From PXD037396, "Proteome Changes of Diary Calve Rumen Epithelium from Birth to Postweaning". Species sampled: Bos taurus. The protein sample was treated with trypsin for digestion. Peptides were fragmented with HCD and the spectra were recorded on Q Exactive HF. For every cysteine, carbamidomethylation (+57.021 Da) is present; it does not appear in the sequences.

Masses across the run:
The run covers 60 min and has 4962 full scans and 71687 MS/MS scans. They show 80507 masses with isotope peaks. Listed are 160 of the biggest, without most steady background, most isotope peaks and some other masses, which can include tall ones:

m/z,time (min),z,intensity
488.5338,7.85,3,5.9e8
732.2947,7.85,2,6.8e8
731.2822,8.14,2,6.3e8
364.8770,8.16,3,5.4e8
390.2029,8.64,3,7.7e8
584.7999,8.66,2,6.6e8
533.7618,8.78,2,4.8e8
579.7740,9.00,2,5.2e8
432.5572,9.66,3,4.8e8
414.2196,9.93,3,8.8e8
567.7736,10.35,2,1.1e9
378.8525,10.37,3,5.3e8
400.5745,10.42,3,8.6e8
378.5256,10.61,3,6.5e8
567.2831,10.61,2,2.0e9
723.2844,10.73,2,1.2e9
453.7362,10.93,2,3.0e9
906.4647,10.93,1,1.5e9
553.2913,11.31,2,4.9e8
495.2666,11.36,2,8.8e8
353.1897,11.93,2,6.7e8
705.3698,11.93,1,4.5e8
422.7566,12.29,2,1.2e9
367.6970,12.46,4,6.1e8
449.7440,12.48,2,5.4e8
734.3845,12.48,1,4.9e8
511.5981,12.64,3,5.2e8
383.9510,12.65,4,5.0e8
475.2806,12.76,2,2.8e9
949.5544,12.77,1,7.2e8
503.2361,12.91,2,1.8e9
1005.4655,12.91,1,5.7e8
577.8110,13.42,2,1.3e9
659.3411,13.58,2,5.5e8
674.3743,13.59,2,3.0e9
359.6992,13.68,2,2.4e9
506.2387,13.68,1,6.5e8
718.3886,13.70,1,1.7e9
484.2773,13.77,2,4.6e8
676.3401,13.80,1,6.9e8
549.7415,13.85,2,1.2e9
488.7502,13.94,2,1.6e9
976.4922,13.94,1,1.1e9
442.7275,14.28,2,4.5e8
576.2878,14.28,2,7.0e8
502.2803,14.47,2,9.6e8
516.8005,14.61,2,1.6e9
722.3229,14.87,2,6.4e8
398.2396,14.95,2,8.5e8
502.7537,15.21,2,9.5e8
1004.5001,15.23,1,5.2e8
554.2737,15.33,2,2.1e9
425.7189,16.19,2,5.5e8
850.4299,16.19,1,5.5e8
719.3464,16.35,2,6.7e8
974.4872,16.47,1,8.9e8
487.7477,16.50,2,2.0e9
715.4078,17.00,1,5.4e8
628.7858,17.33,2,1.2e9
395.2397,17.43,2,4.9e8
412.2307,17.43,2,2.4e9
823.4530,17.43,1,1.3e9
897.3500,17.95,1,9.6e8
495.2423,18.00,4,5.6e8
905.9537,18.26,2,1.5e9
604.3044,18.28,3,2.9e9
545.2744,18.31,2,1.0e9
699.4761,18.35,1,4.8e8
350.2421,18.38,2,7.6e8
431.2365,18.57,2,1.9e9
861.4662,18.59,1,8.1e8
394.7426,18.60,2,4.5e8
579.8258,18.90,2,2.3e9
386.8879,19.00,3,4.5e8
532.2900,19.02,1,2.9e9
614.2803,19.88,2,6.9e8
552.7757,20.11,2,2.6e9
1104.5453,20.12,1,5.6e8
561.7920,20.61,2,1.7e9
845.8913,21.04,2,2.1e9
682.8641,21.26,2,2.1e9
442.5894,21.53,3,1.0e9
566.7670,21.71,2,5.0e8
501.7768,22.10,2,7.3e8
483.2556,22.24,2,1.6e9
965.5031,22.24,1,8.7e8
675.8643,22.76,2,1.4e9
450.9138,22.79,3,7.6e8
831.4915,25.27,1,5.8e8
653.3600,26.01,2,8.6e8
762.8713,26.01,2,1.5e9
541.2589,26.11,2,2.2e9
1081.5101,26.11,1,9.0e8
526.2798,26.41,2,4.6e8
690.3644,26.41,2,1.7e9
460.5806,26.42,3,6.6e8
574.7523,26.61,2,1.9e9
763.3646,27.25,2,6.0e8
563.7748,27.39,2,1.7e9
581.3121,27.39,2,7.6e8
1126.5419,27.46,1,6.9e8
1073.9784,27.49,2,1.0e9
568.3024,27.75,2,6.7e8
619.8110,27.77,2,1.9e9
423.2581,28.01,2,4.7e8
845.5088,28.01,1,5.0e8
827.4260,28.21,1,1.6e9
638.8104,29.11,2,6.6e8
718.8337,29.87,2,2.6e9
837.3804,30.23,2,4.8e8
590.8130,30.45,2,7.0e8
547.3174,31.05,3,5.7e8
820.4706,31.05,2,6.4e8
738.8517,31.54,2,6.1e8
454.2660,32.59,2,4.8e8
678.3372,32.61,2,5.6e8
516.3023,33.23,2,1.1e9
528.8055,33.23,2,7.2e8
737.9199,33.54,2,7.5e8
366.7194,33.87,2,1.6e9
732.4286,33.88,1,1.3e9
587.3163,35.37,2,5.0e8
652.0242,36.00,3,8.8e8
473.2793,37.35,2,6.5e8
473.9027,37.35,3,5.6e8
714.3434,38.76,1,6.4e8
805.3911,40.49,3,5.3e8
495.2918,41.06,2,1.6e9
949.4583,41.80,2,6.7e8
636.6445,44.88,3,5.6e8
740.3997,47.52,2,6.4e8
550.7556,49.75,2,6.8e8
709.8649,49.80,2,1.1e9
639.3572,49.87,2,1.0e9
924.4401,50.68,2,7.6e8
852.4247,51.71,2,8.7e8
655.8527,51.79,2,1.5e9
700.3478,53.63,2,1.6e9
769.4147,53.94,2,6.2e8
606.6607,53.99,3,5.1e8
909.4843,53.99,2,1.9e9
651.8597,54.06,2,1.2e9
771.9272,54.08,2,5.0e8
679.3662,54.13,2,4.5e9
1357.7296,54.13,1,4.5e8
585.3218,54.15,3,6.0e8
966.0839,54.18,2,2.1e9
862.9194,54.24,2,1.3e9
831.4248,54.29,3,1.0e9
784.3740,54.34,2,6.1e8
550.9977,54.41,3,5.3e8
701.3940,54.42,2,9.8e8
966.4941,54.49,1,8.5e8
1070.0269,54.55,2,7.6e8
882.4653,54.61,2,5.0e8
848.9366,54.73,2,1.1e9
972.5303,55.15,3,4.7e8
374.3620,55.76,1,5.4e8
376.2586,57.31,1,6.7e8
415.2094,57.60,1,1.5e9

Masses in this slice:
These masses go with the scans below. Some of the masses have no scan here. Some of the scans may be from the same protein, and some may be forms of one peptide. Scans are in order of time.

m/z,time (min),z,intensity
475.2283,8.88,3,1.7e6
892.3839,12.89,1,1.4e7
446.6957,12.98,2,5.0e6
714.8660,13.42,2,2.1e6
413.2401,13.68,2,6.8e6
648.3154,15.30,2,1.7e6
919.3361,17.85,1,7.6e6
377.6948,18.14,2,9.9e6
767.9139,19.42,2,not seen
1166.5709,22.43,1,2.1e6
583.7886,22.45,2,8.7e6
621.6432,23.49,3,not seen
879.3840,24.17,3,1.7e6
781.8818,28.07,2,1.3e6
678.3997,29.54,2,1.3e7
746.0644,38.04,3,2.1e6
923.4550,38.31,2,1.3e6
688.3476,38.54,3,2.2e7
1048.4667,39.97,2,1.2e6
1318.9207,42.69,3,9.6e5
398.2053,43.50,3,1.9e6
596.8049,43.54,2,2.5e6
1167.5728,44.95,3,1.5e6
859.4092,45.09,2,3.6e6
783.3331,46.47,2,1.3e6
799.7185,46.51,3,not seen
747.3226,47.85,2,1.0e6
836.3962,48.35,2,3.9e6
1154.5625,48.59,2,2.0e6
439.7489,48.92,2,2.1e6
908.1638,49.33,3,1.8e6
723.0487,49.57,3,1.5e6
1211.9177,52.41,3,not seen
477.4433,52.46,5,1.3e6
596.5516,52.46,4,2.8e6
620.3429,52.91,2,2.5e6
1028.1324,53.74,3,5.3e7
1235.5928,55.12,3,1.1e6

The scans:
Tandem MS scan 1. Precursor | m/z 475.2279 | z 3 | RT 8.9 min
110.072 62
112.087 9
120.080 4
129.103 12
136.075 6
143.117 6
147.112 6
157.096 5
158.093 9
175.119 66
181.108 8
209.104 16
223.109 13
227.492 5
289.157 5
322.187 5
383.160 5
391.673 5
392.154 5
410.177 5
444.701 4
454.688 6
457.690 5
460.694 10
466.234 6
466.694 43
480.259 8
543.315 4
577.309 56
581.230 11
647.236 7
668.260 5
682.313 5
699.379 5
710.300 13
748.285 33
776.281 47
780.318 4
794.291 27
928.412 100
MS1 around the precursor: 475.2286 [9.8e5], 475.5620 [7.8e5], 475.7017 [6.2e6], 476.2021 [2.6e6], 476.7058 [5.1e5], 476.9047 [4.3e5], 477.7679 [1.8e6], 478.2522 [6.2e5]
Call: HAICNNHPGTFR
Confidence: very strong
Alternatives: none found
Assignments:
110.072 62 immonium H
112.087 9 immonium R-NH3
120.080 4 immonium F
129.103 12 none
136.075 6 none
143.117 6 none
147.112 6 none
157.096 5 none
158.093 9 y_1-NH3
175.119 66 y_1
181.108 8 a_2
209.104 16 b_2
223.109 13 none
227.492 5 none
289.157 5 y_5++
322.187 5 b_3
383.160 5 none
391.673 5 none
392.154 5 none
410.177 5 none
444.701 4 none
454.688 6 none
457.690 5 none
460.694 10 none
466.234 6 none
466.694 43 none
480.259 8 y_4
543.315 4 none
577.309 56 y_5
581.230 11 none
647.236 7 none
668.260 5 none
682.313 5 a_6
699.379 5 none
710.300 13 b_6
748.285 33 none
776.281 47 none
780.318 4 none
794.291 27 none
928.412 100 none

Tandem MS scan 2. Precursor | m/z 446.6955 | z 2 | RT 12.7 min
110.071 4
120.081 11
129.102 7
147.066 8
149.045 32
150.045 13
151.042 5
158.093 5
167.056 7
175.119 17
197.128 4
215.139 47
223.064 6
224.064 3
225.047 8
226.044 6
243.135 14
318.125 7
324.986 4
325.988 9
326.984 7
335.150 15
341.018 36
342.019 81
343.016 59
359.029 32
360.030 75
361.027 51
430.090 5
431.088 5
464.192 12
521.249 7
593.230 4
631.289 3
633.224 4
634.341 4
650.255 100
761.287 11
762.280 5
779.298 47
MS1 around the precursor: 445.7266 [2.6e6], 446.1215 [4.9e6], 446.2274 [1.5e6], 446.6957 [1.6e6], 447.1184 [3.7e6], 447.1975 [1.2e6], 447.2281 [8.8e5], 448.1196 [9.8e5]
Call: LEDEACR
Confidence: strong
Alternatives: none found
Assignments:
110.071 4 none
120.081 11 none
129.102 7 none
147.066 8 none
149.045 32 none
150.045 13 none
151.042 5 none
158.093 5 y_1-NH3
167.056 7 none
175.119 17 y_1
197.128 4 none
215.139 47 a_2
223.064 6 none
224.064 3 none
225.047 8 none
226.044 6 none
243.135 14 b_2
318.125 7 y_2-NH3
324.986 4 none
325.988 9 none
326.984 7 none
335.150 15 y_2
341.018 36 none
342.019 81 none
343.016 59 none
359.029 32 none
360.030 75 none
361.027 51 none
430.090 5 none
431.088 5 none
464.192 12 none
521.249 7 none
593.230 4 none
631.289 3 none
633.224 4 none
634.341 4 none
650.255 100 y_5
761.287 11 y_6-H2O
762.280 5 y_6-NH3
779.298 47 y_6

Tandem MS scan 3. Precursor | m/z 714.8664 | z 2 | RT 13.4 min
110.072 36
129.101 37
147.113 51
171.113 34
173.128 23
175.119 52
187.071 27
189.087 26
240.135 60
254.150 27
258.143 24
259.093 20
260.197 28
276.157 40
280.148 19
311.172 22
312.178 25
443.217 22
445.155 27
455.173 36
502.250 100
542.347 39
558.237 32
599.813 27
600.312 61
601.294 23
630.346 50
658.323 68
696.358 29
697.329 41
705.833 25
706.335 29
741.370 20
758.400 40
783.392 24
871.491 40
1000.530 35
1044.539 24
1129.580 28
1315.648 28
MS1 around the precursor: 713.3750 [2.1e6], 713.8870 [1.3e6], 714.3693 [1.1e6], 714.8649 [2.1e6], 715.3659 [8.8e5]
Call: IGEEEIQKPEEK
Confidence: very strong
Alternatives: none found
Assignments:
110.072 36 none
129.101 37 y_1-H2O
147.113 51 y_1
171.113 34 b_2
173.128 23 none
175.119 52 none
187.071 27 internal-GE
189.087 26 none
240.135 60 none
254.150 27 none
258.143 24 y_2-H2O
259.093 20 internal-EE
260.197 28 none
276.157 40 y_2
280.148 19 none
311.172 22 none
312.178 25 none
443.217 22 none
445.155 27 internal-GEEE
455.173 36 none
502.250 100 y_4
542.347 39 none
558.237 32 b_5
599.813 27 none
600.312 61 none
601.294 23 none
630.346 50 y_5
658.323 68 y_11++
696.358 29 none
697.329 41 none
705.833 25 none
706.335 29 none
741.370 20 y_6-NH3
758.400 40 y_6
783.392 24 none
871.491 40 y_7
1000.530 35 y_8
1044.539 24 none
1129.580 28 y_9
1315.648 28 y_11

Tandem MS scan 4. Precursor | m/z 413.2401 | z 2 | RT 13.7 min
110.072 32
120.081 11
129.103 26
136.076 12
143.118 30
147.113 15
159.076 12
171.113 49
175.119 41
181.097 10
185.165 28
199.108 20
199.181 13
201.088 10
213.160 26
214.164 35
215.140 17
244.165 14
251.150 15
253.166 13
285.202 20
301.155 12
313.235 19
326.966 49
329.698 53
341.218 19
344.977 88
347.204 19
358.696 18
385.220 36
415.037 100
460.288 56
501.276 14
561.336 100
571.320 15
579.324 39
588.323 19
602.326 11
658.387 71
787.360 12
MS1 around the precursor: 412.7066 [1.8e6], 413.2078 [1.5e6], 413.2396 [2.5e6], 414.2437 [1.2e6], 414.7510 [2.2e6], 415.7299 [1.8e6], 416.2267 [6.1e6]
Call: PARPQTR
Confidence: very weak
Alternatives: KGKEAHR (very weak)
Assignments under the best match:
110.072 32 none
120.081 11 none
129.103 26 none
136.076 12 none
143.118 30 none
147.113 15 none
159.076 12 none
171.113 49 none
175.119 41 y_1
181.097 10 none
185.165 28 none
199.108 20 none
199.181 13 none
201.088 10 none
213.160 26 none
214.164 35 none
215.140 17 none
244.165 14 none
251.150 15 none
253.166 13 none
285.202 20 none
301.155 12 none
313.235 19 none
326.966 49 none
329.698 53 none
341.218 19 none
344.977 88 none
347.204 19 none
358.696 18 none
385.220 36 none
415.037 100 none
460.288 56 none
501.276 14 y_4
561.336 100 none
571.320 15 none
579.324 39 none
588.323 19 none
602.326 11 none
658.387 71 none
787.360 12 none

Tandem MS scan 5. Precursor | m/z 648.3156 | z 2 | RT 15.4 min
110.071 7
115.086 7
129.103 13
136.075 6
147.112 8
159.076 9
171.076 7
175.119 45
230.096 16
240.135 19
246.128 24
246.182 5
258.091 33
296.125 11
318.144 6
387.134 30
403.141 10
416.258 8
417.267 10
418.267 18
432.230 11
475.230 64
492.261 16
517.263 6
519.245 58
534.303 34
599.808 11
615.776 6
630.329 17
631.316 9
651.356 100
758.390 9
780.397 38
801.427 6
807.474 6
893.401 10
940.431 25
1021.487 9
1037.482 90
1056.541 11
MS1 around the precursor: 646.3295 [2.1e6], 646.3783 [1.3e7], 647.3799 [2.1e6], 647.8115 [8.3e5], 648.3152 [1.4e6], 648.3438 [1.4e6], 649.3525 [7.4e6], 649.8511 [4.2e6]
Call: ASVPCEPGGPAPR at M+1
Confidence: strong
Alternatives: none found
Assignments:
110.071 7 none
115.086 7 none
129.103 13 none
136.075 6 none
147.112 8 none
159.076 9 b_2
171.076 7 none
175.119 45 y_1
230.096 16 internal-PC-CO
240.135 19 b_3-H2O
246.128 24 none
246.182 5 none
258.091 33 internal-PC
296.125 11 none
318.144 6 none
387.134 30 internal-PCE
403.141 10 none
416.258 8 none
417.267 10 none
418.267 18 none
432.230 11 none
475.230 64 none
492.261 16 none
517.263 6 none
519.245 58 y_10++
534.303 34 none
599.808 11 none
615.776 6 none
630.329 17 none
631.316 9 none
651.356 100 y_7
758.390 9 none
780.397 38 y_8
801.427 6 none
807.474 6 none
893.401 10 none
940.431 25 y_9
1021.487 9 none
1037.482 90 y_10
1056.541 11 none

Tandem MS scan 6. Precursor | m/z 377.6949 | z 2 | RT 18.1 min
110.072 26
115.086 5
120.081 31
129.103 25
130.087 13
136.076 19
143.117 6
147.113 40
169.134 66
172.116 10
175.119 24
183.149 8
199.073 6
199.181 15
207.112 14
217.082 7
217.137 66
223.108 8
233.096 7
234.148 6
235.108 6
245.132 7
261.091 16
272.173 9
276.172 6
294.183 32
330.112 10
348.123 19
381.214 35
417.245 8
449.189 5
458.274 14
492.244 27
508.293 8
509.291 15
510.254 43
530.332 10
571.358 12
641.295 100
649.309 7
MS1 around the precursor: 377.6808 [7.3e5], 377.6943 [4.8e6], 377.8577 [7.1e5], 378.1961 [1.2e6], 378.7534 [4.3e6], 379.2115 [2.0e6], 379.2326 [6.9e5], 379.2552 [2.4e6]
Call: no confident match

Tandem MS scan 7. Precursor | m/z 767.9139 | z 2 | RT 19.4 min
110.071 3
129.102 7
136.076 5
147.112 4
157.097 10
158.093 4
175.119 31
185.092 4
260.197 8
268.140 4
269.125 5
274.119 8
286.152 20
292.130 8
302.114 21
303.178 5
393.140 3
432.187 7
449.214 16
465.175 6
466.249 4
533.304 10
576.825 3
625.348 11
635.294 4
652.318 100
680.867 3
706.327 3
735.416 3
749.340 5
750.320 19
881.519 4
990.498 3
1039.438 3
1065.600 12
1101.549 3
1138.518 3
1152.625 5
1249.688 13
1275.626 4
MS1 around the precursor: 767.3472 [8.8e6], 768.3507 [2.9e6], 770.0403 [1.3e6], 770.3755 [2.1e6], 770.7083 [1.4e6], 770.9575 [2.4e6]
Call: GVEPSPSPVRPGDIK
Confidence: very strong
Alternatives: none found
Assignments:
110.071 3 none
129.102 7 a_2
136.076 5 none
147.112 4 y_1
157.097 10 b_2
158.093 4 none
175.119 31 none
185.092 4 none
260.197 8 y_2
268.140 4 none
269.125 5 none
274.119 8 none
286.152 20 none
292.130 8 none
302.114 21 none
303.178 5 none
393.140 3 none
432.187 7 none
449.214 16 none
465.175 6 none
466.249 4 none
533.304 10 y_10++
576.825 3 y_11++
625.348 11 y_12++
635.294 4 none
652.318 100 none
680.867 3 y_13-H2O++
706.327 3 none
735.416 3 none
749.340 5 none
750.320 19 none
881.519 4 y_8
990.498 3 none
1039.438 3 none
1065.600 12 y_10
1101.549 3 none
1138.518 3 none
1152.625 5 y_11
1249.688 13 y_12
1275.626 4 b_13

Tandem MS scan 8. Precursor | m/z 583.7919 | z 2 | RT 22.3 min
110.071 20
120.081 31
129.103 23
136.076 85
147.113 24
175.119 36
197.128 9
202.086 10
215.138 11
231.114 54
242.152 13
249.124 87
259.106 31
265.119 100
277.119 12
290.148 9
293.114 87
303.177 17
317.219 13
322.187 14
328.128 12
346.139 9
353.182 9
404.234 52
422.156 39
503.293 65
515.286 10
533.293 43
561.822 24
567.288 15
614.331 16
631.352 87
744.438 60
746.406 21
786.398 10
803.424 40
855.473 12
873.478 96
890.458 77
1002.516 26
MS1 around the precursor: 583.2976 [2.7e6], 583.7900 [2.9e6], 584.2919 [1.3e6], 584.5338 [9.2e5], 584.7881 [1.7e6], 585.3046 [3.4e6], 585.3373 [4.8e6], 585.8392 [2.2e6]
Call: EFSGNVESGLK
Confidence: very strong
Alternatives: none found
Assignments:
110.071 20 none
120.081 31 immonium F
129.103 23 y_1-H2O
136.076 85 none
147.113 24 y_1
175.119 36 none
197.128 9 none
202.086 10 none
215.138 11 none
231.114 54 none
242.152 13 none
249.124 87 a_2
259.106 31 b_2-H2O
265.119 100 none
277.119 12 b_2
290.148 9 none
293.114 87 none
303.177 17 none
317.219 13 y_3
322.187 14 none
328.128 12 none
346.139 9 b_3-H2O
353.182 9 none
404.234 52 none
422.156 39 none
503.293 65 none
515.286 10 y_5-H2O
533.293 43 y_5
561.822 24 none
567.288 15 none
614.331 16 none
631.352 87 none
744.438 60 none
746.406 21 y_7
786.398 10 y_8-NH3
803.424 40 y_8
855.473 12 none
873.478 96 none
890.458 77 y_9
1002.516 26 none

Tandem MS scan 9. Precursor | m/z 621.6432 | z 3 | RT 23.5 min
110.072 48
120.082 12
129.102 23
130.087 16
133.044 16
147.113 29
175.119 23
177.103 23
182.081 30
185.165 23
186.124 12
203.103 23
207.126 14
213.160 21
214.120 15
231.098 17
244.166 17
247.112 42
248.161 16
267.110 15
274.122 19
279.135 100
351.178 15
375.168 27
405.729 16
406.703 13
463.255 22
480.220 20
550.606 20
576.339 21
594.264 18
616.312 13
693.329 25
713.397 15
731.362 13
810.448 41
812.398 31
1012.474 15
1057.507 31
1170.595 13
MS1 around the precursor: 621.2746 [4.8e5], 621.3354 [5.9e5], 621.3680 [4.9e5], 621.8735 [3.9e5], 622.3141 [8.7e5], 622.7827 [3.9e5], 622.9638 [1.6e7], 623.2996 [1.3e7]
Call: VNHENVISCPHLGASTK
Confidence: very strong
Alternatives: none found
Assignments:
110.072 48 immonium H
120.082 12 none
129.102 23 y_1-H2O
130.087 16 y_1-NH3
133.044 16 immonium C(cam)
147.113 29 y_1
175.119 23 none
177.103 23 none
182.081 30 none
185.165 23 internal-VI-CO
186.124 12 a_2
203.103 23 none
207.126 14 none
213.160 21 internal-VI
214.120 15 b_2
231.098 17 none
244.166 17 none
247.112 42 none
248.161 16 y_2
267.110 15 internal-HE
274.122 19 none
279.135 100 none
351.178 15 b_3
375.168 27 none
405.729 16 y_8++
406.703 13 none
463.255 22 y_5
480.220 20 b_4
550.606 20 y_15+++
576.339 21 y_6
594.264 18 b_5
616.312 13 none
693.329 25 b_6
713.397 15 y_7
731.362 13 none
810.448 41 y_8
812.398 31 none
1012.474 15 none
1057.507 31 y_10
1170.595 13 y_11

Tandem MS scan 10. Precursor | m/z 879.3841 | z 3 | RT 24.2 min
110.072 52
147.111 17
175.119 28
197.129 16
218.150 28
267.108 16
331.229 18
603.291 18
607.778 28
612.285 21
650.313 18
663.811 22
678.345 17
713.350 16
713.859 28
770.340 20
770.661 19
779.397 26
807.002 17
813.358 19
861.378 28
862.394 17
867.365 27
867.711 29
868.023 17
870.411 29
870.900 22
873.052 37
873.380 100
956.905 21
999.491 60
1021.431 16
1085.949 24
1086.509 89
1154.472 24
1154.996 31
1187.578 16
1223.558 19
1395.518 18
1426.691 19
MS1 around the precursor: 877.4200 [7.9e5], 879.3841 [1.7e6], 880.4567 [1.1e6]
Call: QAQHEESAEGETDHSGYTGELGFR at M+1
Confidence: strong
Alternatives: none found
Assignments:
110.072 52 immonium H
147.111 17 none
175.119 28 y_1
197.129 16 none
218.150 28 none
267.108 16 internal-HE
331.229 18 none
603.291 18 y_11-H2O++
607.778 28 none
612.285 21 y_11++
650.313 18 none
663.811 22 none
678.345 17 y_6
713.350 16 none
713.859 28 none
770.340 20 none
770.661 19 none
779.397 26 y_7
807.002 17 none
813.358 19 y_15++
861.378 28 none
862.394 17 none
867.365 27 none
867.711 29 none
868.023 17 none
870.411 29 none
870.900 22 none
873.052 37 precursor-H2O+++
873.380 100 precursor-NH3+++
956.905 21 y_18++
999.491 60 y_9
1021.431 16 y_19++
1085.949 24 y_20++
1086.509 89 y_10
1154.472 24 y_21++
1154.996 31 none
1187.578 16 none
1223.558 19 y_11
1395.518 18 b_13-NH3
1426.691 19 none

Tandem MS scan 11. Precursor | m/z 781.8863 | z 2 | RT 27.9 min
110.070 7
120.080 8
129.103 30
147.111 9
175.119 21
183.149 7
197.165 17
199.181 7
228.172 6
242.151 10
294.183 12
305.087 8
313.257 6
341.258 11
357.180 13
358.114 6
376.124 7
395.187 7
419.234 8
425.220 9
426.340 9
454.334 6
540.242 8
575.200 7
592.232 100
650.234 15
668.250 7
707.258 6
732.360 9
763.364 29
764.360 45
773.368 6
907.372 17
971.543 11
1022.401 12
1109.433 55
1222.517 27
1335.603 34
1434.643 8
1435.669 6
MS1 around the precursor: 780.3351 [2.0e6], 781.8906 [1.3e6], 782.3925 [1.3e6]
Call: KVLISDSLDPCCR
Confidence: very strong
Alternatives: none found
Assignments:
110.070 7 none
120.080 8 none
129.103 30 none
147.111 9 none
175.119 21 y_1
183.149 7 none
197.165 17 none
199.181 7 none
228.172 6 b_2
242.151 10 none
294.183 12 none
305.087 8 none
313.257 6 a_3
341.258 11 b_3
357.180 13 none
358.114 6 none
376.124 7 none
395.187 7 none
419.234 8 none
425.220 9 none
426.340 9 a_4
454.334 6 b_4
540.242 8 none
575.200 7 y_4-NH3
592.232 100 y_4
650.234 15 none
668.250 7 none
707.258 6 y_5
732.360 9 none
763.364 29 none
764.360 45 none
773.368 6 precursor-NH3++
907.372 17 y_7
971.543 11 b_9
1022.401 12 y_8
1109.433 55 y_9
1222.517 27 y_10
1335.603 34 y_11
1434.643 8 none
1435.669 6 none

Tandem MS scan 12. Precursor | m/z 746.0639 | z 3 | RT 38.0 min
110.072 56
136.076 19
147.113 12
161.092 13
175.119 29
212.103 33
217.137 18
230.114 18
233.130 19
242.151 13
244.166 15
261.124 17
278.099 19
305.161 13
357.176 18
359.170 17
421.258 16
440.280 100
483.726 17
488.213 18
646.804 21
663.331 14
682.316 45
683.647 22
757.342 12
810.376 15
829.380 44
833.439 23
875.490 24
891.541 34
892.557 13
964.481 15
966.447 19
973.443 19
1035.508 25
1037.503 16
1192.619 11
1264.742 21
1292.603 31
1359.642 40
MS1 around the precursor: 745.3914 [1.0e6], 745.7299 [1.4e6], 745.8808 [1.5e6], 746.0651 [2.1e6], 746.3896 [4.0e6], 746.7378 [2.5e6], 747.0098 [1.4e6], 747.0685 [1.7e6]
Call: no reliable match

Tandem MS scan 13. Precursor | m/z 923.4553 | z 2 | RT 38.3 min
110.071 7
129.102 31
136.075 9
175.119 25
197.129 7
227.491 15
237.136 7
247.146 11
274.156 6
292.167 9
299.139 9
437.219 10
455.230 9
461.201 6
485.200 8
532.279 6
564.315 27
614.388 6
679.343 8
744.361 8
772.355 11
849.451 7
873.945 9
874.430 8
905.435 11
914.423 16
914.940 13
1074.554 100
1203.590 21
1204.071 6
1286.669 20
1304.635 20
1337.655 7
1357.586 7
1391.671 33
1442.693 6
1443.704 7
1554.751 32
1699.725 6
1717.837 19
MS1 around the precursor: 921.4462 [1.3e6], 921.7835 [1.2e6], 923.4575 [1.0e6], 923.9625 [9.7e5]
Call: KYYSTEPQAVDFLER
Confidence: very strong
Alternatives: none found
Assignments:
110.071 7 none
129.102 31 none
136.075 9 immonium Y
175.119 25 y_1
197.129 7 none
227.491 15 none
237.136 7 none
247.146 11 none
274.156 6 b_2-H2O
292.167 9 b_2
299.139 9 none
437.219 10 b_3-H2O
455.230 9 b_3
461.201 6 none
485.200 8 none
532.279 6 none
564.315 27 y_4
614.388 6 none
679.343 8 y_5
744.361 8 a_6
772.355 11 b_6
849.451 7 y_7
873.945 9 none
874.430 8 none
905.435 11 none
914.423 16 none
914.940 13 precursor-NH3++
1074.554 100 y_9
1203.590 21 y_10
1204.071 6 none
1286.669 20 none
1304.635 20 y_11
1337.655 7 none
1357.586 7 none
1391.671 33 y_12
1442.693 6 none
1443.704 7 none
1554.751 32 y_13
1699.725 6 none
1717.837 19 y_14

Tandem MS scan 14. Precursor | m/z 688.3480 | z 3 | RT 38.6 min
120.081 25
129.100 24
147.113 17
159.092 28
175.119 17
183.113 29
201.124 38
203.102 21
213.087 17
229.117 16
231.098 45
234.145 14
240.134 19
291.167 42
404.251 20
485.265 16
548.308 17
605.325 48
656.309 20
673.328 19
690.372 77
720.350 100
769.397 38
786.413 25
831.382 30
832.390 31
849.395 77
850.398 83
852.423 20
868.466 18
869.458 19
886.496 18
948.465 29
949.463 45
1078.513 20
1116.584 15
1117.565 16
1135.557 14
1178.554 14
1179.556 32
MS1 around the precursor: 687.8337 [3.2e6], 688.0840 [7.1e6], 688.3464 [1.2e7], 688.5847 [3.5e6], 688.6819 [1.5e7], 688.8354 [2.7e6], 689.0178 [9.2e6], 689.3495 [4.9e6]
Call: not identified

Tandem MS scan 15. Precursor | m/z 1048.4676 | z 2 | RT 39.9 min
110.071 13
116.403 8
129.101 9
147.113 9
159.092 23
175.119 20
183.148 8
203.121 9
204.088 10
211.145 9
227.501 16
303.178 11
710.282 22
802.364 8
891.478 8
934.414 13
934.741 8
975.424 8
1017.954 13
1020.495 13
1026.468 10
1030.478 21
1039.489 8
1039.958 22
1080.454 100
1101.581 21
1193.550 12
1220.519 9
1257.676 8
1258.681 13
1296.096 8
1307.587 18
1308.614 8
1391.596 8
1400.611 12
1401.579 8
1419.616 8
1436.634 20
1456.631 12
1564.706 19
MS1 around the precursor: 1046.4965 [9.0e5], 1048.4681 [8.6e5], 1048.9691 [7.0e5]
Call: EAMSLQENLPCISCSSNR
Confidence: strong
Alternatives: none found
Assignments:
110.071 13 none
116.403 8 none
129.101 9 none
147.113 9 none
159.092 23 none
175.119 20 y_1
183.148 8 internal-LP-CO
203.121 9 none
204.088 10 none
211.145 9 internal-LP
227.501 16 none
303.178 11 none
710.282 22 y_6
802.364 8 none
891.478 8 none
934.414 13 none
934.741 8 none
975.424 8 y_17-NH3++
1017.954 13 none
1020.495 13 none
1026.468 10 none
1030.478 21 none
1039.489 8 none
1039.958 22 precursor-NH3++
1080.454 100 y_9
1101.581 21 none
1193.550 12 y_10
1220.519 9 none
1257.676 8 none
1258.681 13 none
1296.096 8 none
1307.587 18 y_11
1308.614 8 none
1391.596 8 none
1400.611 12 none
1401.579 8 none
1419.616 8 y_12-NH3
1436.634 20 y_12
1456.631 12 b_13-NH3
1564.706 19 y_13

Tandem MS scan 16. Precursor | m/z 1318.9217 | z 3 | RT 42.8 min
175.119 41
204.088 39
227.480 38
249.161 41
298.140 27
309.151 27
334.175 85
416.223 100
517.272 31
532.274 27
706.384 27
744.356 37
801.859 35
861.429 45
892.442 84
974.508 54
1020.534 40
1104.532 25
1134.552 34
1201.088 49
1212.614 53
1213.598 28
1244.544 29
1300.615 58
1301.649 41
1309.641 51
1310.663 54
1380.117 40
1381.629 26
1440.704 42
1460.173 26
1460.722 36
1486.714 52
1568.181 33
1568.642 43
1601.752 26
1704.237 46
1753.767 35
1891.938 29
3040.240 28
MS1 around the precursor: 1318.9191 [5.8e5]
Call: LYGITSALSQCPEGHNYCSVNN[+0.9840]GGCTHLCLATPGSR at M+2
Confidence: weak
Alternatives: LYGITSALSQCPEGHN[+0.9840]YCSVNNGGCTHLCLATPGSR at M+2 (very weak); LYGITSALSQCPEGHNYCSVN[+0.9840]NGGCTHLCLATPGSR at M+2 (very weak); LYGITSALSQ[+0.9840]CPEGHNYCSVNNGGCTHLCLATPGSR at M+2 (very weak)
Assignments under the best match:
175.119 41 y_1
204.088 39 none
227.480 38 none
249.161 41 a_2
298.140 27 none
309.151 27 none
334.175 85 b_3
416.223 100 y_4
517.272 31 y_5
532.274 27 none
706.384 27 b_7
744.356 37 none
801.859 35 none
861.429 45 y_8
892.442 84 none
974.508 54 y_9
1020.534 40 none
1104.532 25 none
1134.552 34 none
1201.088 49 none
1212.614 53 y_11
1213.598 28 none
1244.544 29 none
1300.615 58 none
1301.649 41 none
1309.641 51 none
1310.663 54 none
1380.117 40 y_25++
1381.629 26 none
1440.704 42 none
1460.173 26 none
1460.722 36 none
1486.714 52 y_14
1568.181 33 none
1568.642 43 none
1601.752 26 none
1704.237 46 none
1753.767 35 y_32++
1891.938 29 none
3040.240 28 none

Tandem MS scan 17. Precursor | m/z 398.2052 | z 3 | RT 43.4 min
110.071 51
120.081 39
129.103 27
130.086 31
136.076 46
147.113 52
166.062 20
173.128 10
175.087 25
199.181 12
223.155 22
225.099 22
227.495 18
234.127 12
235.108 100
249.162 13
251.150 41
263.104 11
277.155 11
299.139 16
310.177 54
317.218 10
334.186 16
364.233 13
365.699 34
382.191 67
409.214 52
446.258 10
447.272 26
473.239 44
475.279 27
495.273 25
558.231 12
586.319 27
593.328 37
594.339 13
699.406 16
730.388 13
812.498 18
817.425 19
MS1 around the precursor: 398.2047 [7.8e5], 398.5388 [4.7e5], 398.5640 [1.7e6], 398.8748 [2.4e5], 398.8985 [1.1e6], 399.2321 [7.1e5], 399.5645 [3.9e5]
Call: DFISHFEGLK
Confidence: very strong
Alternatives: none found
Assignments:
110.071 51 immonium H
120.081 39 immonium F
129.103 27 y_1-H2O
130.086 31 y_1-NH3
136.076 46 none
147.113 52 y_1
166.062 20 none
173.128 10 none
175.087 25 none
199.181 12 none
223.155 22 none
225.099 22 internal-SH
227.495 18 none
234.127 12 none
235.108 100 a_2
249.162 13 none
251.150 41 none
263.104 11 b_2
277.155 11 none
299.139 16 none
310.177 54 none
317.218 10 y_3
334.186 16 none
364.233 13 none
365.699 34 y_6++
382.191 67 none
409.214 52 y_7++
446.258 10 y_4
447.272 26 none
473.239 44 none
475.279 27 none
495.273 25 none
558.231 12 none
586.319 27 none
593.328 37 y_5
594.339 13 none
699.406 16 none
730.388 13 y_6
812.498 18 none
817.425 19 y_7
Likely interfering peptide: MIHILLYYK (3+, m/z 398.56): 310.177: y_2, 382.191: b_3, 473.239: y_3, 495.273: b_4, 699.406: y_5

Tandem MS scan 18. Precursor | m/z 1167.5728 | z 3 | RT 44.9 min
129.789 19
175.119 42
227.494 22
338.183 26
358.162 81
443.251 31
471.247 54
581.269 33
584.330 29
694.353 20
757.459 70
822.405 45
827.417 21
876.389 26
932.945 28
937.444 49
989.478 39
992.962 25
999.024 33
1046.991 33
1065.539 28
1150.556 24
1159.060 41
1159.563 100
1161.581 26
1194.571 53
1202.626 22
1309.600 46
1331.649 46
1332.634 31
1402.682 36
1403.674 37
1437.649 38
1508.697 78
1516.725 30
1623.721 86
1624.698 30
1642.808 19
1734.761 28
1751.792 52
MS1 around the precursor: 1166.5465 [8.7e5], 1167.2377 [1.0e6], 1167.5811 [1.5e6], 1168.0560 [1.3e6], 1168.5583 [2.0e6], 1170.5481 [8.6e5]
Call: EQEESLGSPIHHSPLDVQIAGDGTEDPSLTALR at M+2
Confidence: very weak
Alternatives: EQ[+0.9840]EESLGSPIHHSPLDVQIAGDGTEDPSLTALR at M+1 (very weak); EQEESLGSPIHHSPLDVQ[+0.9840]IAGDGTEDPSLTALR at M+1 (very weak)
Assignments under the best match:
129.789 19 none
175.119 42 y_1
227.494 22 none
338.183 26 none
358.162 81 none
443.251 31 none
471.247 54 none
581.269 33 none
584.330 29 none
694.353 20 none
757.459 70 y_7
822.405 45 y_16++
827.417 21 none
876.389 26 none
932.945 28 none
937.444 49 none
989.478 39 none
992.962 25 none
999.024 33 none
1046.991 33 none
1065.539 28 none
1150.556 24 none
1159.060 41 none
1159.563 100 none
1161.581 26 none
1194.571 53 none
1202.626 22 none
1309.600 46 none
1331.649 46 y_13
1332.634 31 none
1402.682 36 y_14
1403.674 37 y_14 iso1
1437.649 38 none
1508.697 78 none
1516.725 30 none
1623.721 86 none
1624.698 30 none
1642.808 19 none
1734.761 28 none
1751.792 52 none

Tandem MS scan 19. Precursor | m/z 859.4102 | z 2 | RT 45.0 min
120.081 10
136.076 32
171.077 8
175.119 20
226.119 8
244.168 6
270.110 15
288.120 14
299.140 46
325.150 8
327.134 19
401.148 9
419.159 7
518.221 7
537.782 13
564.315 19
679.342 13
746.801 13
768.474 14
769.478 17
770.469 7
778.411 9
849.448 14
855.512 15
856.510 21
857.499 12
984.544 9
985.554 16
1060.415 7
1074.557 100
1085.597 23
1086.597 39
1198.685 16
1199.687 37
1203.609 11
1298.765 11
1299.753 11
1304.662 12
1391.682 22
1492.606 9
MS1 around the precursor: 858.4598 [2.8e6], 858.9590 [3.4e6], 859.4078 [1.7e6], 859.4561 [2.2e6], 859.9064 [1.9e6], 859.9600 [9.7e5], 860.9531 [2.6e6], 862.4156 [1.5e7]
Against scan 13, this peptide measures about 128.09 Da lighter. Recurring here: scan 13's y_1, y_4, y_5, y_7, y_9, y_10, y_11 and y_12. Shifted by that mass: scan 13's b_3 to 327.134 (b_2 here).
Call: YYSTEPQAVDFLER
Confidence: very strong
Alternatives: none found
Assignments:
120.081 10 immonium F
136.076 32 immonium Y
171.077 8 none
175.119 20 y_1
226.119 8 internal-PQ
244.168 6 none
270.110 15 none
288.120 14 none
299.140 46 a_2
325.150 8 none
327.134 19 b_2
401.148 9 none
419.159 7 none
518.221 7 none
537.782 13 y_9++
564.315 19 y_4
679.342 13 y_5
746.801 13 none
768.474 14 none
769.478 17 none
770.469 7 none
778.411 9 y_6
849.448 14 y_7
855.512 15 none
856.510 21 none
857.499 12 none
984.544 9 none
985.554 16 none
1060.415 7 none
1074.557 100 y_9
1085.597 23 none
1086.597 39 none
1198.685 16 none
1199.687 37 none
1203.609 11 y_10
1298.765 11 none
1299.753 11 none
1304.662 12 y_11
1391.682 22 y_12
1492.606 9 none
Likely interfering peptide: EASMVITESPAALQLR (2+, m/z 858.46): 288.120: b_3, 419.159: b_4, 768.474: y_7, 855.512: y_8, 984.544: y_9, 1085.597: y_10, 1198.685: y_11

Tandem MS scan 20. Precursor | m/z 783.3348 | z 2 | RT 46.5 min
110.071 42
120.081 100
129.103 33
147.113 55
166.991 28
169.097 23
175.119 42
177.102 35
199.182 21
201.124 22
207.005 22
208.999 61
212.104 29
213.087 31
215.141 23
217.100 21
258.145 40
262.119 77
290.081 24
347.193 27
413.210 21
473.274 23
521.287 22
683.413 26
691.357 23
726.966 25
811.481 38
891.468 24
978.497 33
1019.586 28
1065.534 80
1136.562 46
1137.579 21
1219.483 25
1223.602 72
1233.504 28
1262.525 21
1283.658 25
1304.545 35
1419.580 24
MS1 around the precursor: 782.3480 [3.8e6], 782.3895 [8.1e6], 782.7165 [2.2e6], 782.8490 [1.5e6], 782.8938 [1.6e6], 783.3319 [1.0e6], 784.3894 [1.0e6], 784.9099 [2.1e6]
Call: FNADEFENMVAEK, carrying a sodium ion in place of a proton (+21.982 Da) at an undetermined site
Confidence: weak
Alternatives: none found
Assignments:
110.071 42 none
120.081 100 immonium F
129.103 33 y_1-H2O
147.113 55 y_1
166.991 28 none
169.097 23 none
175.119 42 none
177.102 35 none
199.182 21 none
201.124 22 none
207.005 22 none
208.999 61 none
212.104 29 none
213.087 31 none
215.141 23 none
217.100 21 none
258.145 40 y_2-H2O
262.119 77 b_2
290.081 24 none
347.193 27 y_3
413.210 21 none
473.274 23 none
521.287 22 none
683.413 26 none
691.357 23 y_6
726.966 25 none
811.481 38 none
891.468 24 none
978.497 33 none
1019.586 28 none
1065.534 80 none
1136.562 46 none
1137.579 21 none
1219.483 25 b_10
1223.602 72 none
1233.504 28 y_10
1262.525 21 none
1283.658 25 none
1304.545 35 y_11
1419.580 24 none

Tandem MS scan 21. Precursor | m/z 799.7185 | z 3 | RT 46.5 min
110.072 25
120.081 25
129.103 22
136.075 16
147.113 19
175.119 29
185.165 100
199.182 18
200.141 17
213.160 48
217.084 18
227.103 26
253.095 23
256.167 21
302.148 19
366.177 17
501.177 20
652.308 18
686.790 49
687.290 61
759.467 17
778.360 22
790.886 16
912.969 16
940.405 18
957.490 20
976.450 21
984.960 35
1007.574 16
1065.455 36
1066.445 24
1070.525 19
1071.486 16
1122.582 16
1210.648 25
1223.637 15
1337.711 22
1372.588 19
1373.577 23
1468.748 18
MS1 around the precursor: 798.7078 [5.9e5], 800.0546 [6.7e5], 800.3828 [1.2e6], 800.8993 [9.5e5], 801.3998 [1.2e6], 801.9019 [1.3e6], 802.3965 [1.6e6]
Call: IVDTPCNEMNTDTFLEEIKK
Confidence: strong
Alternatives: none found
Assignments:
110.072 25 none
120.081 25 immonium F
129.103 22 y_1-H2O
136.075 16 none
147.113 19 y_1
175.119 29 none
185.165 100 a_2
199.182 18 none
200.141 17 none
213.160 48 b_2
217.084 18 none
227.103 26 none
253.095 23 none
256.167 21 none
302.148 19 none
366.177 17 none
501.177 20 internal-PCNE
652.308 18 none
686.790 49 none
687.290 61 none
759.467 17 y_6
778.360 22 none
790.886 16 y_13-NH3++
912.969 16 none
940.405 18 none
957.490 20 none
976.450 21 y_16-NH3++
984.960 35 y_16++
1007.574 16 y_8
1065.455 36 none
1066.445 24 none
1070.525 19 none
1071.486 16 none
1122.582 16 y_9
1210.648 25 none
1223.637 15 y_10
1337.711 22 y_11
1372.588 19 none
1373.577 23 none
1468.748 18 y_12

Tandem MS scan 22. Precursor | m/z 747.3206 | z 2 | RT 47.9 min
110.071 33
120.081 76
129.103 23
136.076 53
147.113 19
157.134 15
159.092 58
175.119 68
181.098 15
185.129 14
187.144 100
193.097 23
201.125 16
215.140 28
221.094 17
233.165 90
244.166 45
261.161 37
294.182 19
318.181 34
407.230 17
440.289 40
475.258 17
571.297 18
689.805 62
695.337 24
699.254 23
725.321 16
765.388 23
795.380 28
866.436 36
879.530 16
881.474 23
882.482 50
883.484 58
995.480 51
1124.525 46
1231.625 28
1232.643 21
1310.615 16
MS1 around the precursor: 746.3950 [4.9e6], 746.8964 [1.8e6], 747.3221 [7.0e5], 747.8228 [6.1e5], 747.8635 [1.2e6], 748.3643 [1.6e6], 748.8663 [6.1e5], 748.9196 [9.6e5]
Call: unknown

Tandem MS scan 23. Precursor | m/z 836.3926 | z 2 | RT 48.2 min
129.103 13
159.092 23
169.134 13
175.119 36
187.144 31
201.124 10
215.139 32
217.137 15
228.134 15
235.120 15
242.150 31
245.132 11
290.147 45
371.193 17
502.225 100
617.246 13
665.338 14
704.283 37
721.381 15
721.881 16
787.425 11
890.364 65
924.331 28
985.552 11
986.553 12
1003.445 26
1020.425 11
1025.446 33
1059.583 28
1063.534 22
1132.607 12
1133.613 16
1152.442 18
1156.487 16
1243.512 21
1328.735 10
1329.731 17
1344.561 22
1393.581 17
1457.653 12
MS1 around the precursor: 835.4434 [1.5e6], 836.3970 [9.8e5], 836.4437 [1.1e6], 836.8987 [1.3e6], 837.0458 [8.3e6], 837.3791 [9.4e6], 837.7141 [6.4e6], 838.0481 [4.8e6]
Call: TILTSMGMGDAFSQGR
Confidence: strong
Alternatives: none found
Assignments:
129.103 13 none
159.092 23 none
169.134 13 none
175.119 36 y_1
187.144 31 a_2
201.124 10 none
215.139 32 b_2
217.137 15 none
228.134 15 none
235.120 15 none
242.150 31 none
245.132 11 none
290.147 45 none
371.193 17 none
502.225 100 none
617.246 13 none
665.338 14 y_6
704.283 37 none
721.381 15 none
721.881 16 none
787.425 11 none
890.364 65 none
924.331 28 none
985.552 11 none
986.553 12 none
1003.445 26 none
1020.425 11 none
1025.446 33 y_10
1059.583 28 none
1063.534 22 none
1132.607 12 none
1133.613 16 none
1152.442 18 none
1156.487 16 y_11
1243.512 21 y_12
1328.735 10 none
1329.731 17 none
1344.561 22 y_13
1393.581 17 none
1457.653 12 y_14
Likely interfering peptide: LQEVPHEGPMCDLLWSDPDDR (3+, m/z 837.04): 242.150: b_2, 290.147: y_2, 371.193: b_3, 502.225: y_4, 704.283: y_6, 890.364: y_7, 1003.445: y_8, 1393.581: b_12

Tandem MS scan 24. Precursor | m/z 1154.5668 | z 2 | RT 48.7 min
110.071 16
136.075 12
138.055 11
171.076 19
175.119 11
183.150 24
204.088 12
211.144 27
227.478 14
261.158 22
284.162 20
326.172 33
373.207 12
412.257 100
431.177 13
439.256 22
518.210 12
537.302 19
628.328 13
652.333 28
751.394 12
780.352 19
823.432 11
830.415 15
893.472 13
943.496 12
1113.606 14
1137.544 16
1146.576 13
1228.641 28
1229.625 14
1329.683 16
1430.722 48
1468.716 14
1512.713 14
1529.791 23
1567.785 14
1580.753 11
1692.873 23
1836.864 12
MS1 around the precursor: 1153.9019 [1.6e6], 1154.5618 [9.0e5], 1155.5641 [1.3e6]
Call: SDIDSVYVTTNGIIAMSEPPAK
Confidence: strong
Alternatives: none found
Assignments:
110.071 16 none
136.075 12 immonium Y
138.055 11 none
171.076 19 none
175.119 11 none
183.150 24 none
204.088 12 none
211.144 27 none
227.478 14 none
261.158 22 none
284.162 20 none
326.172 33 none
373.207 12 none
412.257 100 y_4
431.177 13 b_4
439.256 22 none
518.210 12 b_5
537.302 19 none
628.328 13 y_6
652.333 28 none
751.394 12 none
780.352 19 b_7
823.432 11 none
830.415 15 y_8
893.472 13 none
943.496 12 y_9
1113.606 14 y_11
1137.544 16 none
1146.576 13 none
1228.641 28 none
1229.625 14 none
1329.683 16 none
1430.722 48 none
1468.716 14 none
1512.713 14 none
1529.791 23 none
1567.785 14 none
1580.753 11 none
1692.873 23 none
1836.864 12 none

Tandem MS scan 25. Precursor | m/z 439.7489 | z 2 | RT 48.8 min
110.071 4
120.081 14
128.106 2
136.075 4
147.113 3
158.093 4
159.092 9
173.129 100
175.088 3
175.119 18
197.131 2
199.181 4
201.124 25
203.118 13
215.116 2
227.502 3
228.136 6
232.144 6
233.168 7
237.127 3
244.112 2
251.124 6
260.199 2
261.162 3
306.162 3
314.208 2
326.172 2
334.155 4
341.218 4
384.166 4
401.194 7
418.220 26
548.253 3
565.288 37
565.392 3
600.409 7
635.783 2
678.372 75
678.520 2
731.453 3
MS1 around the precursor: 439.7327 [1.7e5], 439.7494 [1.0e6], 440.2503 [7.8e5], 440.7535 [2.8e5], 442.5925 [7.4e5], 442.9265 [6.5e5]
Call: SILFWGR
Confidence: very strong
Alternatives: none found
Assignments:
110.071 4 none
120.081 14 immonium F
128.106 2 none
136.075 4 none
147.113 3 none
158.093 4 y_1-NH3
159.092 9 immonium W
173.129 100 a_2
175.088 3 none
175.119 18 y_1
197.131 2 none
199.181 4 none
201.124 25 b_2
203.118 13 none
215.116 2 y_2-NH3
227.502 3 none
228.136 6 none
232.144 6 y_2
233.168 7 none
237.127 3 none
244.112 2 none
251.124 6 none
260.199 2 none
261.162 3 internal-LF
306.162 3 internal-FW-CO
314.208 2 b_3
326.172 2 none
334.155 4 internal-FW
341.218 4 none
384.166 4 none
401.194 7 y_3-NH3
418.220 26 y_3
548.253 3 none
565.288 37 y_4
565.392 3 none
600.409 7 none
635.783 2 none
678.372 75 y_5
678.520 2 none
731.453 3 none

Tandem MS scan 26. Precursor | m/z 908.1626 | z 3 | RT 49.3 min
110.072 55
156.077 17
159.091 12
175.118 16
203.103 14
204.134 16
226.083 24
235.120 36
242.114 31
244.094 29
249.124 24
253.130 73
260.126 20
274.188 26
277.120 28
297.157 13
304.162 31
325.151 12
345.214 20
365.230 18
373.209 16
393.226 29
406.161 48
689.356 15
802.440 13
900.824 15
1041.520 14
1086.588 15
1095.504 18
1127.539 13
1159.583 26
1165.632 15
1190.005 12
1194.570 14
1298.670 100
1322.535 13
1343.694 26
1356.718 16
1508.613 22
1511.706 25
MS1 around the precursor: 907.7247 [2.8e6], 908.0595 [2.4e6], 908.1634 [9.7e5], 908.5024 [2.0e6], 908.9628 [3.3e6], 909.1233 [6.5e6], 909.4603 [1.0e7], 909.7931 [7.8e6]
Call: AAIHPPALAVLSHTPDGATQTIAWVGK
Confidence: weak
Alternatives: none found
Assignments:
110.072 55 immonium H
156.077 17 none
159.091 12 immonium W
175.118 16 none
203.103 14 none
204.134 16 y_2
226.083 24 none
235.120 36 none
242.114 31 none
244.094 29 none
249.124 24 none
253.130 73 none
260.126 20 none
274.188 26 none
277.120 28 none
297.157 13 none
304.162 31 none
325.151 12 none
345.214 20 none
365.230 18 a_4
373.209 16 none
393.226 29 b_4
406.161 48 none
689.356 15 none
802.440 13 none
900.824 15 none
1041.520 14 none
1086.588 15 none
1095.504 18 none
1127.539 13 none
1159.583 26 none
1165.632 15 y_23++
1190.005 12 none
1194.570 14 none
1298.670 100 none
1322.535 13 none
1343.694 26 y_13
1356.718 16 none
1508.613 22 none
1511.706 25 none

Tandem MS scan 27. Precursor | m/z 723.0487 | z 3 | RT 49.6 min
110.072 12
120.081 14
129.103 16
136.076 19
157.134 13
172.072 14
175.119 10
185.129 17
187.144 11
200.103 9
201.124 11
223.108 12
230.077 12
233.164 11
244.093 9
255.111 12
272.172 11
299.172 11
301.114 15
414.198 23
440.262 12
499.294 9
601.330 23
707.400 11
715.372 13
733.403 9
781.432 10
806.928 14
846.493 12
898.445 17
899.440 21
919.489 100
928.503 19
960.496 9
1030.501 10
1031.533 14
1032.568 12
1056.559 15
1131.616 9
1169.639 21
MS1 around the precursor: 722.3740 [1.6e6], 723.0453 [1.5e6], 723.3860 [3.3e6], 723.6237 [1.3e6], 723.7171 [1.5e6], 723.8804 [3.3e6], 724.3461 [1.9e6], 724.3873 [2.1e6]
Call: GNTADQIAQVLQFNQVGVHK
Confidence: strong
Alternatives: none found
Assignments:
110.072 12 immonium H
120.081 14 immonium F
129.103 16 y_1-H2O
136.076 19 none
157.134 13 none
172.072 14 b_2
175.119 10 none
185.129 17 none
187.144 11 none
200.103 9 none
201.124 11 none
223.108 12 none
230.077 12 none
233.164 11 none
244.093 9 none
255.111 12 b_3-H2O
272.172 11 none
299.172 11 internal-AQV
301.114 15 none
414.198 23 none
440.262 12 y_4
499.294 9 none
601.330 23 none
707.400 11 none
715.372 13 none
733.403 9 none
781.432 10 y_7
806.928 14 none
846.493 12 none
898.445 17 none
899.440 21 none
919.489 100 none
928.503 19 y_8
960.496 9 none
1030.501 10 none
1031.533 14 none
1032.568 12 none
1056.559 15 y_9
1131.616 9 none
1169.639 21 y_10

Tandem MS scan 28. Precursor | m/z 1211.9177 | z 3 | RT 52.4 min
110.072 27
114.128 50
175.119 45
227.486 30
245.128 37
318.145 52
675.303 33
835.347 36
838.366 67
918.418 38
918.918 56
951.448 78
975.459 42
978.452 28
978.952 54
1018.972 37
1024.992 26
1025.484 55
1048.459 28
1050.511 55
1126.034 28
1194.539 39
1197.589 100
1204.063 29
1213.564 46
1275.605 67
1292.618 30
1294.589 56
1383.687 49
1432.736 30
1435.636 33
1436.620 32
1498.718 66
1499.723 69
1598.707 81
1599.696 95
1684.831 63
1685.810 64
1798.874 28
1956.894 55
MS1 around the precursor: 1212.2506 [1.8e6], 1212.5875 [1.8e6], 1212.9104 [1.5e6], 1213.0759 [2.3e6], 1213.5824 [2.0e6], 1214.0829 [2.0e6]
Call: ECLHDDSRPALPSTQ[+0.9840]QLSVDSVFVLYNQEER
Confidence: weak
Alternatives: ECLHDDSRPALPSTQQ[+0.9840]LSVDSVFVLYNQEER (very weak)
Assignments under the best match:
110.072 27 immonium H
114.128 50 none
175.119 45 y_1
227.486 30 none
245.128 37 none
318.145 52 none
675.303 33 y_5
835.347 36 none
838.366 67 y_6
918.418 38 none
918.918 56 b_16++
951.448 78 y_7
975.459 42 b_17++
978.452 28 none
978.952 54 none
1018.972 37 b_18++
1024.992 26 none
1025.484 55 none
1048.459 28 none
1050.511 55 y_8
1126.034 28 b_20++
1194.539 39 none
1197.589 100 y_9
1204.063 29 none
1213.564 46 none
1275.605 67 none
1292.618 30 b_23++
1294.589 56 b_11
1383.687 49 y_11
1432.736 30 y_25++
1435.636 33 none
1436.620 32 none
1498.718 66 y_12
1499.723 69 y_12 iso1
1598.707 81 none
1599.696 95 none
1684.831 63 y_14
1685.810 64 none
1798.874 28 none
1956.894 55 none

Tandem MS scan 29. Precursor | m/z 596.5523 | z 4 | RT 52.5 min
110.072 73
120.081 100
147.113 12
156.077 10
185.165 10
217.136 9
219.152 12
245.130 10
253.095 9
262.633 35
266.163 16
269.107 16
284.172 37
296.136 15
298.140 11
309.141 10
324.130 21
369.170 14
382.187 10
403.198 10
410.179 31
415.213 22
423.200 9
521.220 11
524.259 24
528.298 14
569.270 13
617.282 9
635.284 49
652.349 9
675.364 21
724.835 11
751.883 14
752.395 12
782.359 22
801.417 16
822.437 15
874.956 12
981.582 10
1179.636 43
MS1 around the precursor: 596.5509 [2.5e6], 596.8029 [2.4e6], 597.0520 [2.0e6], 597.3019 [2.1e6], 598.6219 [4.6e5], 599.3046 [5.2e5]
Call: TGHGGPQFVADHPFLFFIMHK
Confidence: very strong
Alternatives: none found
Assignments:
110.072 73 immonium H
120.081 100 immonium F
147.113 12 y_1
156.077 10 none
185.165 10 none
217.136 9 internal-PF-CO
219.152 12 none
245.130 10 internal-PF
253.095 9 internal-DH
262.633 35 none
266.163 16 y_2-H2O
269.107 16 internal-MH
284.172 37 y_2
296.136 15 b_3
298.140 11 none
309.141 10 b_7-H2O++
324.130 21 internal-ADH
369.170 14 none
382.187 10 internal-HPF
403.198 10 none
410.179 31 b_5
415.213 22 y_3
423.200 9 internal-VADH
521.220 11 none
524.259 24 none
528.298 14 y_4
569.270 13 none
617.282 9 b_7-H2O
635.284 49 b_7
652.349 9 internal-PFLFF
675.364 21 y_5
724.835 11 b_14++
751.883 14 y_12++
752.395 12 none
782.359 22 b_8
801.417 16 y_13++
822.437 15 y_6
874.956 12 y_14++
981.582 10 none
1179.636 43 y_9

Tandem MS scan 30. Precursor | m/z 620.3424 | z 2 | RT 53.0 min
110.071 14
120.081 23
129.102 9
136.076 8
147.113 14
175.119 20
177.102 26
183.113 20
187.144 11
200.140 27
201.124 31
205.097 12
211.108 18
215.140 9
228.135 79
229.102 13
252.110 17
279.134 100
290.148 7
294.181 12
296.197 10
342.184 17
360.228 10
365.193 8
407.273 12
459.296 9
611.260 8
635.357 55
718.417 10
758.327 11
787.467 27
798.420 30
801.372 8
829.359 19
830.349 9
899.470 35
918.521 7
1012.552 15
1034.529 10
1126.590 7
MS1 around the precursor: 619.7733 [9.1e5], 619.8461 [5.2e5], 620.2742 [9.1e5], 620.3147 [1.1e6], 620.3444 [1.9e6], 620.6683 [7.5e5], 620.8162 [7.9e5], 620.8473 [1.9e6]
Call: LNITYPMLFK
Confidence: very strong
Alternatives: none found
Assignments:
110.071 14 none
120.081 23 immonium F
129.102 9 y_1-H2O
136.076 8 immonium Y
147.113 14 y_1
175.119 20 none
177.102 26 none
183.113 20 none
187.144 11 internal-IT-CO
200.140 27 a_2
201.124 31 none
205.097 12 none
211.108 18 b_2-NH3
215.140 9 internal-IT
228.135 79 b_2
229.102 13 internal-PM
252.110 17 none
279.134 100 none
290.148 7 none
294.181 12 y_2
296.197 10 none
342.184 17 internal-PML
360.228 10 none
365.193 8 none
407.273 12 none
459.296 9 none
611.260 8 none
635.357 55 y_5
718.417 10 none
758.327 11 none
787.467 27 none
798.420 30 y_6
801.372 8 none
829.359 19 none
830.349 9 none
899.470 35 y_7
918.521 7 none
1012.552 15 y_8
1034.529 10 none
1126.590 7 y_9

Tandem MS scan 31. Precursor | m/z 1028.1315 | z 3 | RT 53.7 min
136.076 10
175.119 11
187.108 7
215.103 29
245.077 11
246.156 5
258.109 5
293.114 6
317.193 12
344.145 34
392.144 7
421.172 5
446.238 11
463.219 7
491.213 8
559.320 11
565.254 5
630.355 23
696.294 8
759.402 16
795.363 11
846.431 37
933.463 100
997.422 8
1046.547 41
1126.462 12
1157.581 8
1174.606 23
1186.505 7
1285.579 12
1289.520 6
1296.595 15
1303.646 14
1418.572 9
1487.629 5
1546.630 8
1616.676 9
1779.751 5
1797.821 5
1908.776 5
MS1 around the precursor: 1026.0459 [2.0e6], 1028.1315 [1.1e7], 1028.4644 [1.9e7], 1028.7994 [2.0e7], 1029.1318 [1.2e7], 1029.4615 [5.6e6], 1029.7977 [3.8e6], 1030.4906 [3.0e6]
Call: VDEFPLCGHMVSDEYEQLSSEALEAAR
Confidence: very strong
Alternatives: none found
Assignments:
136.076 10 immonium Y
175.119 11 y_1
187.108 7 a_2
215.103 29 b_2
245.077 11 internal-DE
246.156 5 y_2
258.109 5 internal-EQ
293.114 6 internal-EY
317.193 12 y_3
344.145 34 b_3
392.144 7 internal-DEF
421.172 5 internal-YEQ
446.238 11 y_4
463.219 7 a_4
491.213 8 b_4
559.320 11 y_5
565.254 5 internal-PLCGH
630.355 23 y_6
696.294 8 internal-PLCGHM
759.402 16 y_7
795.363 11 none
846.431 37 y_8
933.463 100 y_9
997.422 8 none
1046.547 41 y_10
1126.462 12 none
1157.581 8 y_11-NH3
1174.606 23 y_11
1186.505 7 b_10
1285.579 12 b_11
1289.520 6 none
1296.595 15 y_23++
1303.646 14 y_12
1418.572 9 none
1487.629 5 b_13
1546.630 8 none
1616.676 9 b_14
1779.751 5 none
1797.821 5 y_16
1908.776 5 b_16

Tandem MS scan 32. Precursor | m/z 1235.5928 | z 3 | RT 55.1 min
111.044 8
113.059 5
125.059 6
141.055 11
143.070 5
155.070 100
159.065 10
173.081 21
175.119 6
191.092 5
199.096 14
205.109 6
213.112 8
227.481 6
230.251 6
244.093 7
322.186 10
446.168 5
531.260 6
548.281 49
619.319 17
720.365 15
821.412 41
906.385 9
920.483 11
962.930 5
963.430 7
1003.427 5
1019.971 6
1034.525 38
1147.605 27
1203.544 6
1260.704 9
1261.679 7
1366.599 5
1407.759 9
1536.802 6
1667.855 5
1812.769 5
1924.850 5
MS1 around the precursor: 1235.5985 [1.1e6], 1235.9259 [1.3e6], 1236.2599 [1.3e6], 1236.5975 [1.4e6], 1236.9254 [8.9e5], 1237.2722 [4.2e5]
Call: ENMAYTVECLRDDVDILMEFLLNVTTAPEFR
Confidence: very strong
Alternatives: none found
Assignments:
111.044 8 none
113.059 5 none
125.059 6 none
141.055 11 none
143.070 5 none
155.070 100 none
159.065 10 none
173.081 21 none
175.119 6 y_1
191.092 5 none
199.096 14 none
205.109 6 none
213.112 8 none
227.481 6 none
230.251 6 none
244.093 7 b_2
322.186 10 y_2
446.168 5 b_4
531.260 6 y_4-NH3
548.281 49 y_4
619.319 17 y_5
720.365 15 y_6
821.412 41 y_7
906.385 9 b_15++
920.483 11 y_8
962.930 5 b_16++
963.430 7 b_16++ iso1
1003.427 5 none
1019.971 6 none
1034.525 38 y_9
1147.605 27 y_10
1203.544 6 none
1260.704 9 y_11
1261.679 7 none
1366.599 5 none
1407.759 9 y_12
1536.802 6 y_13
1667.855 5 y_14
1812.769 5 none
1924.850 5 b_16

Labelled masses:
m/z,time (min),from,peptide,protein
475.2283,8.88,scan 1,HAICNNHPGTFR,NID1
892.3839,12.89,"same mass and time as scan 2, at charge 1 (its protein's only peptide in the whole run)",LEDEACR,MYO10 (rests on one peptide)
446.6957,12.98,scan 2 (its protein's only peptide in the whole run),LEDEACR,MYO10 (rests on one peptide)
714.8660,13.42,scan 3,IGEEEIQKPEEK,SF3A1
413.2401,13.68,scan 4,PARPQTR (only a guess),-
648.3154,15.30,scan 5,ASVPCEPGGPAPR at M+1,-
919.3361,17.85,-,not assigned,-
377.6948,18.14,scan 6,not assigned,-
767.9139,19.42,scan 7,GVEPSPSPVRPGDIK,UFD1
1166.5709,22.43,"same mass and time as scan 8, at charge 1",EFSGNVESGLK,ANXA7
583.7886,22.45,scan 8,EFSGNVESGLK,ANXA7
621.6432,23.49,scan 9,VNHENVISCPHLGASTK,PHGDH
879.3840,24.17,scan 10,QAQHEESAEGETDHSGYTGELGFR at M+1,UFD1
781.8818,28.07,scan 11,KVLISDSLDPCCR,PHGDH
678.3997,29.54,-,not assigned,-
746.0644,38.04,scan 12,not assigned,-
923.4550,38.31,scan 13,KYYSTEPQAVDFLER,Uncharacterized protein (F1MG91)
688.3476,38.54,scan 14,not assigned,-
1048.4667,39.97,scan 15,EAMSLQENLPCISCSSNR,PLXNB2
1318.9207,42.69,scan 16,LYGITSALSQCPEGHNYCSVNN[+0.9840]GGCTHLCLATPGSR at M+2 (uncertain),NID1
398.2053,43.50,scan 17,DFISHFEGLK,Glutathione S-transferase (F6QEM8)
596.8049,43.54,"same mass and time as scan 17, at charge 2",DFISHFEGLK,Glutathione S-transferase (F6QEM8)
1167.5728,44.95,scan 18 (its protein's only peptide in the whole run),EQEESLGSPIHHSPLDVQIAGDGTEDPSLTALR at M+2 (only a guess),"PALMD, if the peptide is right (rests on one peptide)"
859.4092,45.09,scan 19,YYSTEPQAVDFLER,Uncharacterized protein (F1MG91)
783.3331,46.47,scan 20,"FNADEFENMVAEK plus a sodium ion in place of a proton (+21.982 Da), site not determined (only a guess)","RPL10, if the peptide is right"
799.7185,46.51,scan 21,IVDTPCNEMNTDTFLEEIKK,NPEPL1
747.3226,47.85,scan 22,not assigned,-
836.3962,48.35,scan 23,TILTSMGMGDAFSQGR,Uncharacterized protein (F1MG91)
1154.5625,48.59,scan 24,SDIDSVYVTTNGIIAMSEPPAK,NID1
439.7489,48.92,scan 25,SILFWGR,Uncharacterized protein (F1MG91)
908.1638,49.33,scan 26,AAIHPPALAVLSHTPDGATQTIAWVGK (uncertain),"NPEPL1, if the peptide is right"
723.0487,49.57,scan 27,GNTADQIAQVLQFNQVGVHK,Uncharacterized protein (F1MG91)
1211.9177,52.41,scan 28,ECLHDDSRPALPSTQ[+0.9840]QLSVDSVFVLYNQEER (only a guess),"NID1, if the peptide is right"
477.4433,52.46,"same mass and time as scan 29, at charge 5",TGHGGPQFVADHPFLFFIMHK,Uncharacterized protein (F1MG91)
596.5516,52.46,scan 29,TGHGGPQFVADHPFLFFIMHK,Uncharacterized protein (F1MG91)
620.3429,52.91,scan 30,LNITYPMLFK,UFD1
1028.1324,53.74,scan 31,VDEFPLCGHMVSDEYEQLSSEALEAAR,RPL10 (or a close relative)
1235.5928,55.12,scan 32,ENMAYTVECLRDDVDILMEFLLNVTTAPEFR,UQCRC2

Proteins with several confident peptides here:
- Scans 1, 16 and 24: 3 peptides of Nidogen-1 (NID1, A6QNS6). These scans cover residues 69-90, 721-732 and 1189-1224 of its 1241 residues. Scan 28 may belong here too.
- Scans 7, 10 and 30: 3 peptides of Ubiquitin recognition factor in ER-associated degradation protein 1 (UFD1, A0A3Q1N3E8). These scans cover residues 59-68, 203-226 and 241-255 of its 299 residues.
- Scans 9 and 11: 2 peptides of D-3-phosphoglycerate dehydrogenase (PHGDH, Q5EAD2). These scans cover residues 8-20 and 273-289 of its 533 residues.
- Scans 13, 19, 23, 25, 27 and 29: 6 peptides of Uncharacterized protein (LOC281376, F1MG91). These scans cover residues 49-68, 148-162, 323-338, 382-402 and 406-412 of its 416 residues.